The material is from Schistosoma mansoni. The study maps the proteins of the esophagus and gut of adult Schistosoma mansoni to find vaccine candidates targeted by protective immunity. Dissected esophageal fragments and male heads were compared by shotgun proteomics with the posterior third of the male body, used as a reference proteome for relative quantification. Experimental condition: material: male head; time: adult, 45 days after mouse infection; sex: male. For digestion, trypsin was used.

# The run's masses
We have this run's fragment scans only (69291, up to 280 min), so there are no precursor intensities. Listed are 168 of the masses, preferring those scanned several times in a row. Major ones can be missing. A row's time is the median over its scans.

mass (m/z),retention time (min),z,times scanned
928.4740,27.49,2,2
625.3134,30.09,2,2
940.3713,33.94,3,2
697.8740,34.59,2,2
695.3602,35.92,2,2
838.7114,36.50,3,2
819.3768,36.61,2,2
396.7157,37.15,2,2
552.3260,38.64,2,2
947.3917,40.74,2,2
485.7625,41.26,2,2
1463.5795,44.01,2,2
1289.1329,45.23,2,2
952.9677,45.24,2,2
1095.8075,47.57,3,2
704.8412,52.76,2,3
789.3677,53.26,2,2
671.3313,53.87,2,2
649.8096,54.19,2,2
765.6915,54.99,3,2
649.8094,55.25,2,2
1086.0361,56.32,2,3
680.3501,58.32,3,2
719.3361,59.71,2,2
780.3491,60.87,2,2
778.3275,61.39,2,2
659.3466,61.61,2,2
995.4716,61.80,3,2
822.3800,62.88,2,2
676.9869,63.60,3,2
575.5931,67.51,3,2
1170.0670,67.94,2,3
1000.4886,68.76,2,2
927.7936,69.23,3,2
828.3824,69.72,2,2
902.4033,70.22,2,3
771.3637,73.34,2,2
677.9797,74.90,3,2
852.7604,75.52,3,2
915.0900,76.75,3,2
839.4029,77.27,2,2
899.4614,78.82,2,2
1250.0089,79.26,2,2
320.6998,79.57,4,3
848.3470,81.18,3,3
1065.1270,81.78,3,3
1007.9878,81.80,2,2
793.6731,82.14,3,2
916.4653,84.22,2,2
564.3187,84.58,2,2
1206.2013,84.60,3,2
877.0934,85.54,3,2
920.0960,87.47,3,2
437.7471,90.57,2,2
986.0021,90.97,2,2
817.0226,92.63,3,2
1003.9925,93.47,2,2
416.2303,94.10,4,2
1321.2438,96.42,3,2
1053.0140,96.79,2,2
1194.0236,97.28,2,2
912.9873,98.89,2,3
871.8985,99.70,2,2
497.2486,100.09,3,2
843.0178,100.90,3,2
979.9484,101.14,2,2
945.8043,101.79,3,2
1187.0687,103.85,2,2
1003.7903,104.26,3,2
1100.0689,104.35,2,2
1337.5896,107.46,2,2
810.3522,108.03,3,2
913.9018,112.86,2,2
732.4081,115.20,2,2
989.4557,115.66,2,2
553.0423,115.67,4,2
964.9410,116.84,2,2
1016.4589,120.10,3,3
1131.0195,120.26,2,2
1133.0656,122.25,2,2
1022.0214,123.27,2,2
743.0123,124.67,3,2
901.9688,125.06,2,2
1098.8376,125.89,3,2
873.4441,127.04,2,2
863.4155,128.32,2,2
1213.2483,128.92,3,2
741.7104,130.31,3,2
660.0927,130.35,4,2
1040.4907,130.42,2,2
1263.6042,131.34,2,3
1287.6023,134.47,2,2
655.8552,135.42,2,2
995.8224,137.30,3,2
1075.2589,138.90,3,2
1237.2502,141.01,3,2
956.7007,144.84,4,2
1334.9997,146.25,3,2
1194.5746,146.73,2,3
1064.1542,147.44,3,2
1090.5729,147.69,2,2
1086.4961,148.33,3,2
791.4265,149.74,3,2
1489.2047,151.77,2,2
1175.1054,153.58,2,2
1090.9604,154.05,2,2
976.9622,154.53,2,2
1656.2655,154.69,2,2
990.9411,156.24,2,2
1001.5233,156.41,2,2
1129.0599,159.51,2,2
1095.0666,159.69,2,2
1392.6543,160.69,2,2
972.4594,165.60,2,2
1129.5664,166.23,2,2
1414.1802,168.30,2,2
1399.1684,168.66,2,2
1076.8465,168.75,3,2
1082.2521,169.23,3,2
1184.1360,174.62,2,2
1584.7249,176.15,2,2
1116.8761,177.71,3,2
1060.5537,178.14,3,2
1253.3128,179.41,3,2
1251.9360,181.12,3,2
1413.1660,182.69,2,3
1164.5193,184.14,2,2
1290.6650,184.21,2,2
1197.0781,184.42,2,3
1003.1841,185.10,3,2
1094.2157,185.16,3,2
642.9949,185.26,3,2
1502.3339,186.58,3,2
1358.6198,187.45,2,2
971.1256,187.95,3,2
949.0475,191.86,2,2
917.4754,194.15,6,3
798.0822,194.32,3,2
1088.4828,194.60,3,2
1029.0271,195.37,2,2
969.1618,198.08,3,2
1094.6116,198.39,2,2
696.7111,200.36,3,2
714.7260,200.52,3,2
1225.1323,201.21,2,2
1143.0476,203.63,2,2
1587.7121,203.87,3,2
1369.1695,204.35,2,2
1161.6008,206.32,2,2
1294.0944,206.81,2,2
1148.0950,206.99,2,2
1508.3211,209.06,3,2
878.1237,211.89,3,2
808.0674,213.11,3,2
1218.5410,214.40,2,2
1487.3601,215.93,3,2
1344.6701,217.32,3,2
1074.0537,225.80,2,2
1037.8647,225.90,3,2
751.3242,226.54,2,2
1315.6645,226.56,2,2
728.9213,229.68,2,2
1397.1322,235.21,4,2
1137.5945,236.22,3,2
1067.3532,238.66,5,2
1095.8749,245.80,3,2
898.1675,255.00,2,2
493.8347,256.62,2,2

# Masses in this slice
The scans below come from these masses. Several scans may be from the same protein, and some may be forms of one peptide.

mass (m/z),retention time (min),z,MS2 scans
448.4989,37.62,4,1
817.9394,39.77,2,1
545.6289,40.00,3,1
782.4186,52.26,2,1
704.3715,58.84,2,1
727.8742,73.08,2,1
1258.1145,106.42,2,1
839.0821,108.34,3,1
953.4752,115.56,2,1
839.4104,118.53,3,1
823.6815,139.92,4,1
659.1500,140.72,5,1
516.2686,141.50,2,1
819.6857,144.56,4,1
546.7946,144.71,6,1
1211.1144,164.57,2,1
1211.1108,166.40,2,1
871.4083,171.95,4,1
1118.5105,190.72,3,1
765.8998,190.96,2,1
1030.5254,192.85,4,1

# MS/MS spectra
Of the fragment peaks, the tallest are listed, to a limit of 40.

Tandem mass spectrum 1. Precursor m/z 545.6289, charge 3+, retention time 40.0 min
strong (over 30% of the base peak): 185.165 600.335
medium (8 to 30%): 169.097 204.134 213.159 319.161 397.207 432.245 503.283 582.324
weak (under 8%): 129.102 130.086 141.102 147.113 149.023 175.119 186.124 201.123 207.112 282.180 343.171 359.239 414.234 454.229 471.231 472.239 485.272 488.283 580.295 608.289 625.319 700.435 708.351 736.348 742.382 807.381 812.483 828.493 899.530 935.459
Peak identities: 175.119 [y_1 +R]; 359.239 [y_3 +AL]; 488.283 [y_4 +E]; 700.435 [y_6 +VI]; 828.493 [y_7 +Q]; 899.530 [y_8 +A]; 343.171 [b_3 +ARD]; 471.231 [b_4 +Q]; 608.289 [b_5 +H]; 736.348 [b_6 +Q]; 807.381 [b_7 +A]; 580.295 [a_5]; 708.351 [a_6]
Top hit: ARDQHQAQVIEALR
ID confidence: probable
Lower-ranked matches: nothing close
From: 60S ribosomal protein L10, putative (G4M0K4)

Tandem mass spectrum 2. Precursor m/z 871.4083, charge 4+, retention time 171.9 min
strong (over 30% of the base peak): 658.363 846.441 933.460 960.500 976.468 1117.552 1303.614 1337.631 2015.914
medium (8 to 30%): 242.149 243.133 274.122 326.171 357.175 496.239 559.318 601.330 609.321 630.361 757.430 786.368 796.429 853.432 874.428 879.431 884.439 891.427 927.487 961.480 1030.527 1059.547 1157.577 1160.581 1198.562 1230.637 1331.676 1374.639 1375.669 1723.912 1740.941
Peak identities: 559.318 [y_5]; 630.361 [y_6 +A]; 933.460 [y_9 +SSE]; 786.368 [b_13++]; 2015.914 [b_17]; 1157.577 [y_11-NH3]
Top hit: KANVEEFPLC[+57.0215]VHM[+15.9949]ISDEYEQLSSEALEAAR with an M+1 precursor
ID confidence: uncertain
Lower-ranked matches: KANVEEFPLC[+57.0215]VHM[+15.9949]ISDEYEQ[+0.9840]LSSEALEAAR, outside chance
Either deamidation, or the instrument picked a heavier isotope.
From: 60S ribosomal protein L10, putative (G4M0K4), if the peptide is right

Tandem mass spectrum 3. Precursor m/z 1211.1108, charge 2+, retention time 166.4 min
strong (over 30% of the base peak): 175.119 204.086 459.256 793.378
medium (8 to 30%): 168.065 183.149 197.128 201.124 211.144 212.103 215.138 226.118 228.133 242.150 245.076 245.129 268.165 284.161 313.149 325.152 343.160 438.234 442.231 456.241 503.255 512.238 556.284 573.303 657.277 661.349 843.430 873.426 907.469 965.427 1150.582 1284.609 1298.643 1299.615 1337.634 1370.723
Peak identities: 459.256 [y_4]; 573.303 [y_5 +N]; 793.378 [y_7 +GY]; 201.124 [b_2 +LS]; 442.231 [y_4-NH3]; 556.284 [y_5-NH3]; 873.426 [y_16-H2O++]; 284.161 [b_3-H2O]; 456.241 [b_5-H2O]; 313.149 [int(PNT)]
Top hit: LSTATIAVQGSGWGWLGYNPNTK
ID confidence: uncertain
Lower-ranked matches: nothing close
From: Superoxide dismutase (G4VSQ5), if the peptide is right

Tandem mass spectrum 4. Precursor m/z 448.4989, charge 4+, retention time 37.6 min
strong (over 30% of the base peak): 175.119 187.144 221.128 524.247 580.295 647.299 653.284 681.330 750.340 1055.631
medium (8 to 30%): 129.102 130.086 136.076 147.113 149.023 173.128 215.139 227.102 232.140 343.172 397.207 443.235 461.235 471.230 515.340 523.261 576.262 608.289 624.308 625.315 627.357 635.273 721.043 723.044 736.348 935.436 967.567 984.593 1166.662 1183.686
Relative to scan 1, this peptide measures about 156.10 Da heavier. Shared peaks include scan 1's b_3, b_4, b_5, b_6 and y_1. Shifted by that mass: scan 1's y_3 to 515.340 (y_4 here), y_7 to 984.593 (y_8 here), y_8 to 1055.631 (y_9 here).
Peak identities: 175.119 [y_1 +R]; 515.340 [y_4 +ALR]; 984.593 [y_8]; 1055.631 [y_9 +A]; 1183.686 [y_10 +Q]; 343.172 [b_3 +ARD]; 471.230 [b_4 +Q]; 608.289 [b_5 +H]; 736.348 [b_6 +Q]; 935.436 [b_8 +AQ]; 627.357 [y_5-NH3]; 967.567 [y_8-NH3]; 1166.662 [y_10-NH3]; 443.235 [a_4]; 580.295 [a_5]
Top hit: ARDQHQAQVIEALRR
ID confidence: secure
Lower-ranked matches: nothing close
From: 60S ribosomal protein L10, putative (G4M0K4)

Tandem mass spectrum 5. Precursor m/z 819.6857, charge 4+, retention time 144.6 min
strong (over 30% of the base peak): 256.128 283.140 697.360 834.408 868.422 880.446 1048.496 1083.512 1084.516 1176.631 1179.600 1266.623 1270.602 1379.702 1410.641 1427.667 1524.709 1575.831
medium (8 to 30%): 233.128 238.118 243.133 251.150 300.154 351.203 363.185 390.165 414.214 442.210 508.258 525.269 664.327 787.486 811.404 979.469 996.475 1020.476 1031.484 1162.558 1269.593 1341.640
Peak identities: 508.258 [y_4]; 880.446 [y_7 +MQL]; 1179.600 [y_10 +GEI]; 1266.623 [y_11 +S]; 1379.702 [y_12 +I]; 1575.831 [y_14 +PV]; 787.486 [b_7]; 1176.631 [b_10 +PYE]; 1162.558 [y_10-NH3]; 283.140 [int(PNA)]; 300.154 [int(GEI)]; 390.165 [int(PYE)]; 525.269 [int(PNALE)]; 697.360 [int(PPLPYE)]
Top hit: KHTLPPLPYEPNALEPVISGEIMQLHHSK
ID confidence: probable
Lower-ranked matches: nothing close
From: Superoxide dismutase (G4VSQ5)

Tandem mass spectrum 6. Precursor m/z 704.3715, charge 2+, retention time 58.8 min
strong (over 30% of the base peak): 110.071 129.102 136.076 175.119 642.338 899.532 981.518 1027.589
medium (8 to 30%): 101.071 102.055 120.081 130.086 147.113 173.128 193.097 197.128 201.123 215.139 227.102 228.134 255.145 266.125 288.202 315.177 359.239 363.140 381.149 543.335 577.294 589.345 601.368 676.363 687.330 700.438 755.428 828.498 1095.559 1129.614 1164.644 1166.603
Relative to scan 1, this peptide measures about 227.14 Da lighter. Shared peaks include that scan's y_1, y_3, y_6, y_7 and y_8. Shifted by that mass: scan 1's b_5 to 381.149 (b_3 here).
Peak identities: 175.119 [y_1 +R]; 288.202 [y_2 +L]; 359.239 [y_3 +A]; 601.368 [y_5 +IE]; 700.438 [y_6 +V]; 828.498 [y_7 +Q]; 899.532 [y_8 +A]; 1027.589 [y_9 +Q]; 1164.644 [y_10 +H]; 381.149 [b_3 +DQH]; 363.140 [b_3-H2O]; 228.134 [int(QV)]; 266.125 [int(QH)]; 101.071 [immonium Q]; 102.055 [immonium E]; 110.071 [immonium H]
Top hit: DQHQAQVIEALR
ID confidence: secure
Lower-ranked matches: nothing close
From: 60S ribosomal protein L10, putative (G4M0K4)
Likely interfering peptide: IKANPEIPIC[+57.0215]PR, 2+, precursor 704.40. Ions: 642.338 [y_5]; 755.428 [y_6]; 981.518 [y_8]; 1095.559 [y_9]; 1166.603 [y_10]

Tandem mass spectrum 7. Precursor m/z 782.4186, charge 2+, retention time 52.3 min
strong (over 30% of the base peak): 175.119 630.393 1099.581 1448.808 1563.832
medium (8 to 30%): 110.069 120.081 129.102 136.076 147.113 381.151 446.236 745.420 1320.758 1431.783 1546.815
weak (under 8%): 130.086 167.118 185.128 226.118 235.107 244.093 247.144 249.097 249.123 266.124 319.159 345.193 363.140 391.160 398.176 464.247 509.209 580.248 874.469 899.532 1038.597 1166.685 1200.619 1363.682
Against scan 6, this peptide measures about 156.09 Da heavier. Shared peaks include scan 6's b_3 and y_1. Moved by the same mass: that scan's y_10 to 1320.758 (y_11 here).
Peak identities: 175.119 [y_1 +R]; 1320.758 [y_11]; 1448.808 [y_12 +Q]; 244.093 [b_2 +DQ]; 381.151 [b_3 +H]; 509.209 [b_4 +Q]; 580.248 [b_5 +A]; 1038.597 [y_9-NH3]; 1431.783 [y_12-NH3]; 363.140 [b_3-H2O]; 1563.832 [prec]; 110.069 [immonium H]
Top hit: DQHQAQVIEALRR
ID confidence: secure
Lower-ranked matches: nothing close
From: 60S ribosomal protein L10, putative (G4M0K4)

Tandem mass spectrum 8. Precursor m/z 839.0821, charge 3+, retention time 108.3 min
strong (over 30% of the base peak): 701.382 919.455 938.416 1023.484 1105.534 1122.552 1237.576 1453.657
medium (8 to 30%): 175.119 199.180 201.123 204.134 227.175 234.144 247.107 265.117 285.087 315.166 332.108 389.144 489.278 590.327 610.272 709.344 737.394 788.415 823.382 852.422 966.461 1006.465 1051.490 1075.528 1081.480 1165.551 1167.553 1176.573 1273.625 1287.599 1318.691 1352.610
Peak identities: 234.144 [y_2 +SK]; 1167.553 [y_10]; 610.272 [b_5]; 709.344 [b_6 +V]; 823.382 [b_7 +N]; 201.123 [y_4-NH3++]
Top hit: HHATYVNNLNIAEEQYAEAISK
ID confidence: uncertain
Lower-ranked matches: WDTEDKVSHVSTGGGASLELLEGK, outside chance
More than one peptide fits the precursor and some of the fragments.
From: Superoxide dismutase (G4VSQ5), if the peptide is right

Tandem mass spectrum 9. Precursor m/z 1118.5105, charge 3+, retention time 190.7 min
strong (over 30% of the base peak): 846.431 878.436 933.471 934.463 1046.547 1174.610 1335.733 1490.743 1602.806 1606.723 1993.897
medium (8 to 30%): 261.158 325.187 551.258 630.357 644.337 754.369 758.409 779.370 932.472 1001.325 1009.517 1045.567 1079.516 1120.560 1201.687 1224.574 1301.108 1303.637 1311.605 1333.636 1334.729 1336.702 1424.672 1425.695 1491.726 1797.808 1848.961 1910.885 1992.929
Peak identities: 630.357 [y_6]; 846.431 [y_8 +SE]; 933.471 [y_9 +S]; 1046.547 [y_10 +L]; 1174.610 [y_11 +Q]; 1303.637 [y_12 +E]; 1797.808 [y_16]; 1910.885 [y_17 +I]
Top hit: ANVEEFPLC[+57.0215]VHM[+15.9949]ISDEYEQLSSEALEAAR
ID confidence: probable
Lower-ranked matches: nothing close
From: 60S ribosomal protein L10, putative (G4M0K4)

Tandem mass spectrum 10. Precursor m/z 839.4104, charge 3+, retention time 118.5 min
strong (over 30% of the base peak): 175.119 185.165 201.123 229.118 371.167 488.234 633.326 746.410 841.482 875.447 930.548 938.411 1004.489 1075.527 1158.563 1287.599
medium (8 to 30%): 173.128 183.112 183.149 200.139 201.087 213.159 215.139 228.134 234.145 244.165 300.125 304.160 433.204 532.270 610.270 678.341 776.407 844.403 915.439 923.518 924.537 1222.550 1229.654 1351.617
Peak identities: none
Top hit: no reliable match

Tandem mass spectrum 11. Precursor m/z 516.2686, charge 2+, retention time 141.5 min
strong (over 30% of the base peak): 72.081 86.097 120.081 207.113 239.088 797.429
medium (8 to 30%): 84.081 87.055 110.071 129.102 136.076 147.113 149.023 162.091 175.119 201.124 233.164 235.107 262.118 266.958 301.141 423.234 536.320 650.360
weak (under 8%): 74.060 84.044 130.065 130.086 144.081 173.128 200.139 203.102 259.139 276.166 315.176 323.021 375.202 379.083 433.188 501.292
Peak identities: 175.119 [y_1 +R]; 276.166 [y_2 +T]; 423.234 [y_3 +F]; 536.320 [y_4 +L]; 650.360 [y_5 +N]; 797.429 [y_6 +F]; 235.107 [b_2 +SF]; 259.139 [y_2-NH3]; 207.113 [a_2]; 262.118 [int(FN)]; 375.202 [int(FNL)]; 74.060 [immonium T]; 86.097 [immonium L/I]; 87.055 [immonium N]; 120.081 [immonium F]
Top hit: SFFNLFTR
ID confidence: secure
Lower-ranked matches: nothing close
From: CMP/dCMP-type deaminase domain-containing protein (A0A5K4FBJ3)

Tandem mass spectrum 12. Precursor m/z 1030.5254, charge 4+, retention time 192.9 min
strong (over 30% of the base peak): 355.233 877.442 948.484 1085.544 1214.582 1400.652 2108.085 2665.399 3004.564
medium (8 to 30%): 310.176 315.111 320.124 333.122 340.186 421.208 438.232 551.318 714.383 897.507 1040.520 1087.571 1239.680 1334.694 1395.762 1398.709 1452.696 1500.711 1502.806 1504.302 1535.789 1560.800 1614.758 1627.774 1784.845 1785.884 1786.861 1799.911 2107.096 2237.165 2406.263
Peak identities: 310.176 [y_2 +YK]; 438.232 [y_3 +Q]; 551.318 [y_4 +L]; 714.383 [y_5 +Y]; 877.442 [y_6 +Y]; 948.484 [y_7 +A]; 1085.544 [y_8 +H]; 1214.582 [y_9 +E]; 1400.652 [y_10 +W]; 1614.758 [y_12 +DV]; 1784.845 [y_14 +GI]; 2108.085 [y_17 +PLL]; 2406.263 [y_20 +GLK]; 2665.399 [y_23 +GTT]; 3004.564 [y_26 +PLE]; 1502.806 [y_26++]; 355.233 [b_3 +LQI]; 421.208 [y_3-NH3]; 315.111 [int(ATC[+57.0215]-H2O)]; 333.122 [int(ATC[+57.0215])]; 340.186 [int(PLE)]
Top hit: LQIATC[+57.0215]ANQDPLEGTTGLKPLLGIDVWEHAYYLQYK
ID confidence: probable
Lower-ranked matches: nothing close
From: Superoxide dismutase (G4VSQ5)

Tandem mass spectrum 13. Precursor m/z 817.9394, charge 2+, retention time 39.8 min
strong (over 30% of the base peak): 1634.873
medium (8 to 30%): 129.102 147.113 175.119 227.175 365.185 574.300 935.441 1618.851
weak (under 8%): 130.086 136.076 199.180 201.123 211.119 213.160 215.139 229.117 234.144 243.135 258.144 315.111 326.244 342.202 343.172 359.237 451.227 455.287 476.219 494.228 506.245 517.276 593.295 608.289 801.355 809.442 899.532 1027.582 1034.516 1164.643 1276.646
The same neutral mass as scan 1, in a different charge state and at about the same time. The peaks in common include that scan's b_3, b_5, y_1, y_3 and y_8.
Peak identities: 175.119 [y_1 +R]; 359.237 [y_3 +AL]; 899.532 [y_8]; 1027.582 [y_9 +Q]; 1164.643 [y_10 +H]; 343.172 [b_3 +ARD]; 608.289 [b_5 +QH]; 935.441 [b_8 +QAQ]; 1034.516 [b_9 +V]; 574.300 [b_10++ +I]; 1276.646 [b_11 +E]; 211.119 [b_2-NH3]; 1634.873 [prec]; 342.202 [int(VIE)]
Top hit: ARDQHQAQVIEALR
ID confidence: secure
Lower-ranked matches: nothing close
From: 60S ribosomal protein L10, putative (G4M0K4)

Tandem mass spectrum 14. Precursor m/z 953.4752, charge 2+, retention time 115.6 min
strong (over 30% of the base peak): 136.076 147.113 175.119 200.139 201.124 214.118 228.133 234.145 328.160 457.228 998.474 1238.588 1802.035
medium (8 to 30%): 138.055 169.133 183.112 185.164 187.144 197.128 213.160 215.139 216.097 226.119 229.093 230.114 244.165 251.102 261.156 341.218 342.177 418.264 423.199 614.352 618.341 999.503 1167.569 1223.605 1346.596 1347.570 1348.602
Peak identities: 147.113 [y_1 +K]; 234.145 [y_2 +S]; 418.264 [y_4 +AI]; 618.341 [y_6 +AE]; 1238.588 [y_11]; 214.118 [b_2 +VN]; 328.160 [b_3 +N]; 341.218 [int(LNI)]; 342.177 [int(NNL)]; 136.076 [immonium Y]
Top hit: VNNLNIAEEQYAEAISK
ID confidence: secure
Lower-ranked matches: nothing close
From: Superoxide dismutase (G4VSQ5)

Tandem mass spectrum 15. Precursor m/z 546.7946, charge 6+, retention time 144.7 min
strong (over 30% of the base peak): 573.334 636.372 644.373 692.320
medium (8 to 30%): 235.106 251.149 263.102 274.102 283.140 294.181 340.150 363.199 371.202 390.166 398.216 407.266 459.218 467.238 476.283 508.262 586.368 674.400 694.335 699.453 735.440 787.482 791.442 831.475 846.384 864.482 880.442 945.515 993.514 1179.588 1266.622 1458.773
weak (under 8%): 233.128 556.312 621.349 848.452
Same neutral mass as scan 5, in a different charge state and at about the same time. Recurring here: that scan's b_7, y_4, y_7, y_10 and y_11.
Peak identities: 371.202 [y_3 +HSK]; 508.262 [y_4 +H]; 621.349 [y_5 +L]; 880.442 [y_7 +MQ]; 1179.588 [y_10 +GEI]; 1266.622 [y_11 +S]; 674.400 [b_6]; 787.482 [b_7 +L]; 1458.773 [b_13]
Top hit: KHTLPPLPYEPNALEPVISGEIMQLHHSK
ID confidence: probable
Lower-ranked matches: nothing close
From: Superoxide dismutase (G4VSQ5)

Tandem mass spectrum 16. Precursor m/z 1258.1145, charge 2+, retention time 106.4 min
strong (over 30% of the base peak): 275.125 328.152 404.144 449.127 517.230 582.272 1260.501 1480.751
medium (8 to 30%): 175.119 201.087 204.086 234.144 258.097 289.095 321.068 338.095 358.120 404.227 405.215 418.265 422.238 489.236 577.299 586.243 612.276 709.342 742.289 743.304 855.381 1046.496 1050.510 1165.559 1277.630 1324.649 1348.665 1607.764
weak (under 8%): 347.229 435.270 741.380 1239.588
Peak identities: 234.144 [y_2 +SK]; 347.229 [y_3 +I]; 418.265 [y_4 +A]; 275.125 [b_2 +HH]; 709.342 [b_6]; 1050.510 [b_9 +NNL]; 1277.630 [b_11 +NI]; 1348.665 [b_12 +A]; 328.152 [b_3-H2O]
Top hit: HHATYVNNLNIAEEQYAEAISK
ID confidence: probable
Lower-ranked matches: nothing close
From: Superoxide dismutase (G4VSQ5)

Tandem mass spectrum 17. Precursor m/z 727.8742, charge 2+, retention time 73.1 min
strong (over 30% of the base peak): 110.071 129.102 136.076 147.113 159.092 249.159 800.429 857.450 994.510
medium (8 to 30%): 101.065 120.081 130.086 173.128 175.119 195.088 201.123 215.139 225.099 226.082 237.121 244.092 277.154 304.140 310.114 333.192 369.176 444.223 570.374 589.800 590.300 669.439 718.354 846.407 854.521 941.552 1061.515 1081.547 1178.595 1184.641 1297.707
Peak identities: 147.113 [y_1 +K]; 333.192 [y_2 +W]; 800.429 [y_6]; 857.450 [y_7 +G]; 1081.547 [y_9 +SH]; 1178.595 [y_10 +P]; 589.800 [y_10++]; 277.154 [b_2 +YL]; 129.102 [y_1-H2O]; 130.086 [y_1-NH3]; 444.223 [y_3-NH3]; 249.159 [a_2]; 195.088 [int(HG)]; 225.099 [int(SH)]; 110.071 [immonium H]; 136.076 [immonium Y]; 159.092 [immonium W]
Top hit: YLPSHGPLEQWK
ID confidence: secure
Lower-ranked matches: nothing close
From: 60S ribosomal protein L10, putative (G4M0K4)
Likely interfering peptide: VDQNQSLTLNESGQVAVRPK, 3+, precursor 728.38. Ions: 570.374 [y_5]; 669.439 [y_6]; 854.521 [y_8]; 941.552 [y_9]; 1184.641 [y_11]

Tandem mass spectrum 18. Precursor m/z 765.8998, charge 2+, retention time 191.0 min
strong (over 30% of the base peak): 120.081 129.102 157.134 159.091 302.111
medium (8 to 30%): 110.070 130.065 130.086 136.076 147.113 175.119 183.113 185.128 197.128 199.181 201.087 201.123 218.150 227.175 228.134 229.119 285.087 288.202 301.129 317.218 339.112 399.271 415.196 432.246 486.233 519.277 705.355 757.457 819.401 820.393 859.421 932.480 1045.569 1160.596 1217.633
Peak identities: 147.113 [y_1 +K]; 218.150 [y_2 +A]; 317.218 [y_3 +V]; 432.246 [y_4 +D]; 519.277 [y_5 +S]; 705.355 [y_6 +W]; 819.401 [y_7 +N]; 932.480 [y_8 +I]; 1045.569 [y_9 +I]; 1160.596 [y_10 +D]; 185.128 [b_2 +AI]; 486.233 [b_4 +WD]; 129.102 [y_1-H2O]; 130.086 [y_1-NH3]; 201.123 [y_2-NH3]; 157.134 [a_2]; 199.181 [int(II-CO)]; 227.175 [int(II)]; 228.134 [int(IN)]; 229.119 [int(DI)]; 301.129 [int(NW)]; 302.111 [int(WD)]; 415.196 [int(IWD)]; 159.091 [immonium W]
Top hit: AIWDIINWSDVAK
ID confidence: secure
Lower-ranked matches: nothing close
From: Superoxide dismutase (G4VSQ5)

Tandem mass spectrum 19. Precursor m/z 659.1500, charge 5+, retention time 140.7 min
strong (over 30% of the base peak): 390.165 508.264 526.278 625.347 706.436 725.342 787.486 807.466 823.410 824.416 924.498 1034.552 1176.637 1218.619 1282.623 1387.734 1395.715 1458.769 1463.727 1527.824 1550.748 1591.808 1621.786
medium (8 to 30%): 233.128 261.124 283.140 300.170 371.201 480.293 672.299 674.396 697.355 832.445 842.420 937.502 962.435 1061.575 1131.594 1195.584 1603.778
Compared with scan 15, the neutral mass is about 15.99 Da heavier. Shared peaks include that scan's b_6, b_7, b_13, y_3 and y_4. Shifted by that mass: scan 15's y_10 to 1195.584, y_11 to 1282.623.
Peak identities: 371.201 [y_3 +HSK]; 508.264 [y_4 +H]; 1195.584 [y_10]; 1282.623 [y_11 +S]; 1395.715 [y_12 +I]; 1591.808 [y_14 +PV]; 480.293 [b_4]; 674.396 [b_6 +PP]; 787.486 [b_7 +L]; 1176.637 [b_10 +PYE]; 1387.734 [b_12 +PN]; 1458.769 [b_13 +A]; 832.445 [y_7-CH4SO]; 1131.594 [y_10-CH4SO]; 1218.619 [y_11-CH4SO]; 1527.824 [y_14-CH4SO]; 283.140 [int(PNA)]; 390.165 [int(PYE)]; 672.299 [int(PYEPNA)]; 697.355 [int(PPLPYE)]
Top hit: KHTLPPLPYEPNALEPVISGEIM[+15.9949]QLHHSK
ID confidence: probable
Lower-ranked matches: nothing close
From: Superoxide dismutase (G4VSQ5)

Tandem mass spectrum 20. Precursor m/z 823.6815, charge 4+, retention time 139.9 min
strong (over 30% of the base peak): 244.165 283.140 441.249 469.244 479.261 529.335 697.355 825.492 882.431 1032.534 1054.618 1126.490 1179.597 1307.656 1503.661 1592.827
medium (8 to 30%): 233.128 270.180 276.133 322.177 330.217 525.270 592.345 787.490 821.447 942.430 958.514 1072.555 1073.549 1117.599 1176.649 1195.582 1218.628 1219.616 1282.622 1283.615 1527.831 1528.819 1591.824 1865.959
The same neutral mass as scan 19, at another charge. Recurring here: scan 19's b_7, b_10, y_10, y_11 and y_14.
Peak identities: 1195.582 [y_10]; 1282.622 [y_11 +S]; 1591.824 [y_14 +PVI]; 787.490 [b_7]; 1176.649 [b_10 +PYE]; 1218.628 [y_11-CH4SO]; 1527.831 [y_14-CH4SO]; 1283.615 [y_11 13C]; 1592.827 [y_14 13C]
Top hit: KHTLPPLPYEPNALEPVISGEIM[+15.9949]QLHHSK
ID confidence: uncertain
Lower-ranked matches: nothing close
From: Superoxide dismutase (G4VSQ5), if the peptide is right

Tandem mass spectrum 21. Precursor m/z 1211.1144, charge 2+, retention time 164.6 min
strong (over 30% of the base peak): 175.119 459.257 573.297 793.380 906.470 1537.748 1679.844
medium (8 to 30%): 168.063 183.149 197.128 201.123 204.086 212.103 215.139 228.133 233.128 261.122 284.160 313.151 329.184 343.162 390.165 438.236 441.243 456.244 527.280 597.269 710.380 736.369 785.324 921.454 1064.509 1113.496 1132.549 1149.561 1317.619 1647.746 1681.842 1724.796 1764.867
Peak identities: 459.257 [y_4]; 573.297 [y_5 +N]; 736.369 [y_6 +Y]; 793.380 [y_7 +G]; 906.470 [y_8 +L]; 1149.561 [y_10 +GW]; 201.123 [b_2 +LS]; 441.243 [y_4-H2O]; 1132.549 [y_10-NH3]; 1317.619 [y_11-H2O]; 1647.746 [y_15-NH3]; 284.160 [b_3-H2O]; 456.244 [b_5-H2O]; 197.128 [int(TI-H2O)]; 212.103 [int(NP)]; 215.139 [int(TI)]; 228.133 [int(VQ)]; 313.151 [int(PNT)]
Top hit: LSTATIAVQGSGWGWLGYNPNTK
ID confidence: probable
Lower-ranked matches: nothing close
From: Superoxide dismutase (G4VSQ5)

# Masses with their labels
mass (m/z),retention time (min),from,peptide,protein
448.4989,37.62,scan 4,ARDQHQAQVIEALRR,"60S ribosomal protein L10, putative (G4M0K4)"
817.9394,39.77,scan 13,ARDQHQAQVIEALR,"60S ribosomal protein L10, putative (G4M0K4)"
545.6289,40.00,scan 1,ARDQHQAQVIEALR,"60S ribosomal protein L10, putative (G4M0K4)"
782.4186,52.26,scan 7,DQHQAQVIEALRR,"60S ribosomal protein L10, putative (G4M0K4)"
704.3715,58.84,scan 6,DQHQAQVIEALR,"60S ribosomal protein L10, putative (G4M0K4)"
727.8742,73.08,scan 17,YLPSHGPLEQWK,"60S ribosomal protein L10, putative (G4M0K4)"
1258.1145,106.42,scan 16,HHATYVNNLNIAEEQYAEAISK,Superoxide dismutase (G4VSQ5)
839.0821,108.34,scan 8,HHATYVNNLNIAEEQYAEAISK (uncertain),"Superoxide dismutase (G4VSQ5), if the peptide is right"
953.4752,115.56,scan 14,VNNLNIAEEQYAEAISK,Superoxide dismutase (G4VSQ5)
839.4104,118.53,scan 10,no label,-
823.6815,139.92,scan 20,KHTLPPLPYEPNALEPVISGEIM[+15.9949]QLHHSK (uncertain),"Superoxide dismutase (G4VSQ5), if the peptide is right"
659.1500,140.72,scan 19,KHTLPPLPYEPNALEPVISGEIM[+15.9949]QLHHSK,Superoxide dismutase (G4VSQ5)
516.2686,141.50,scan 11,SFFNLFTR,CMP/dCMP-type deaminase domain-containing protein (A0A5K4FBJ3)
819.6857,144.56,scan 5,KHTLPPLPYEPNALEPVISGEIMQLHHSK,Superoxide dismutase (G4VSQ5)
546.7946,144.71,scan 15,KHTLPPLPYEPNALEPVISGEIMQLHHSK,Superoxide dismutase (G4VSQ5)
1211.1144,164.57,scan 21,LSTATIAVQGSGWGWLGYNPNTK,Superoxide dismutase (G4VSQ5)
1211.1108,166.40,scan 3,LSTATIAVQGSGWGWLGYNPNTK (uncertain),"Superoxide dismutase (G4VSQ5), if the peptide is right"
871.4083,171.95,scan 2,KANVEEFPLC[+57.0215]VHM[+15.9949]ISDEYEQLSSEALEAAR with an M+1 precursor (only a guess),"60S ribosomal protein L10, putative (G4M0K4), if the peptide is right"
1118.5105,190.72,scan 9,ANVEEFPLC[+57.0215]VHM[+15.9949]ISDEYEQLSSEALEAAR,"60S ribosomal protein L10, putative (G4M0K4)"
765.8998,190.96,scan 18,AIWDIINWSDVAK,Superoxide dismutase (G4VSQ5)
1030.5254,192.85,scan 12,LQIATC[+57.0215]ANQDPLEGTTGLKPLLGIDVWEHAYYLQYK,Superoxide dismutase (G4VSQ5)

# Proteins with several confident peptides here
- Scans 1, 4, 6, 7, 9, 13 and 17: 6 peptides of 60S ribosomal protein L10, putative (G4M0K4). These scans cover residues 41-69, 140-154 and 199-210 of its 221 residues. Scan 2 may belong here too.
- Scans 5, 12, 14, 15, 16, 18, 19 and 21: 6 peptides of Superoxide dismutase (G4VSQ5). These scans cover residues 20-70, 130-152, 154-189 and 198-210 of its 217 residues. Scans 3, 8 and 20 may belong here too.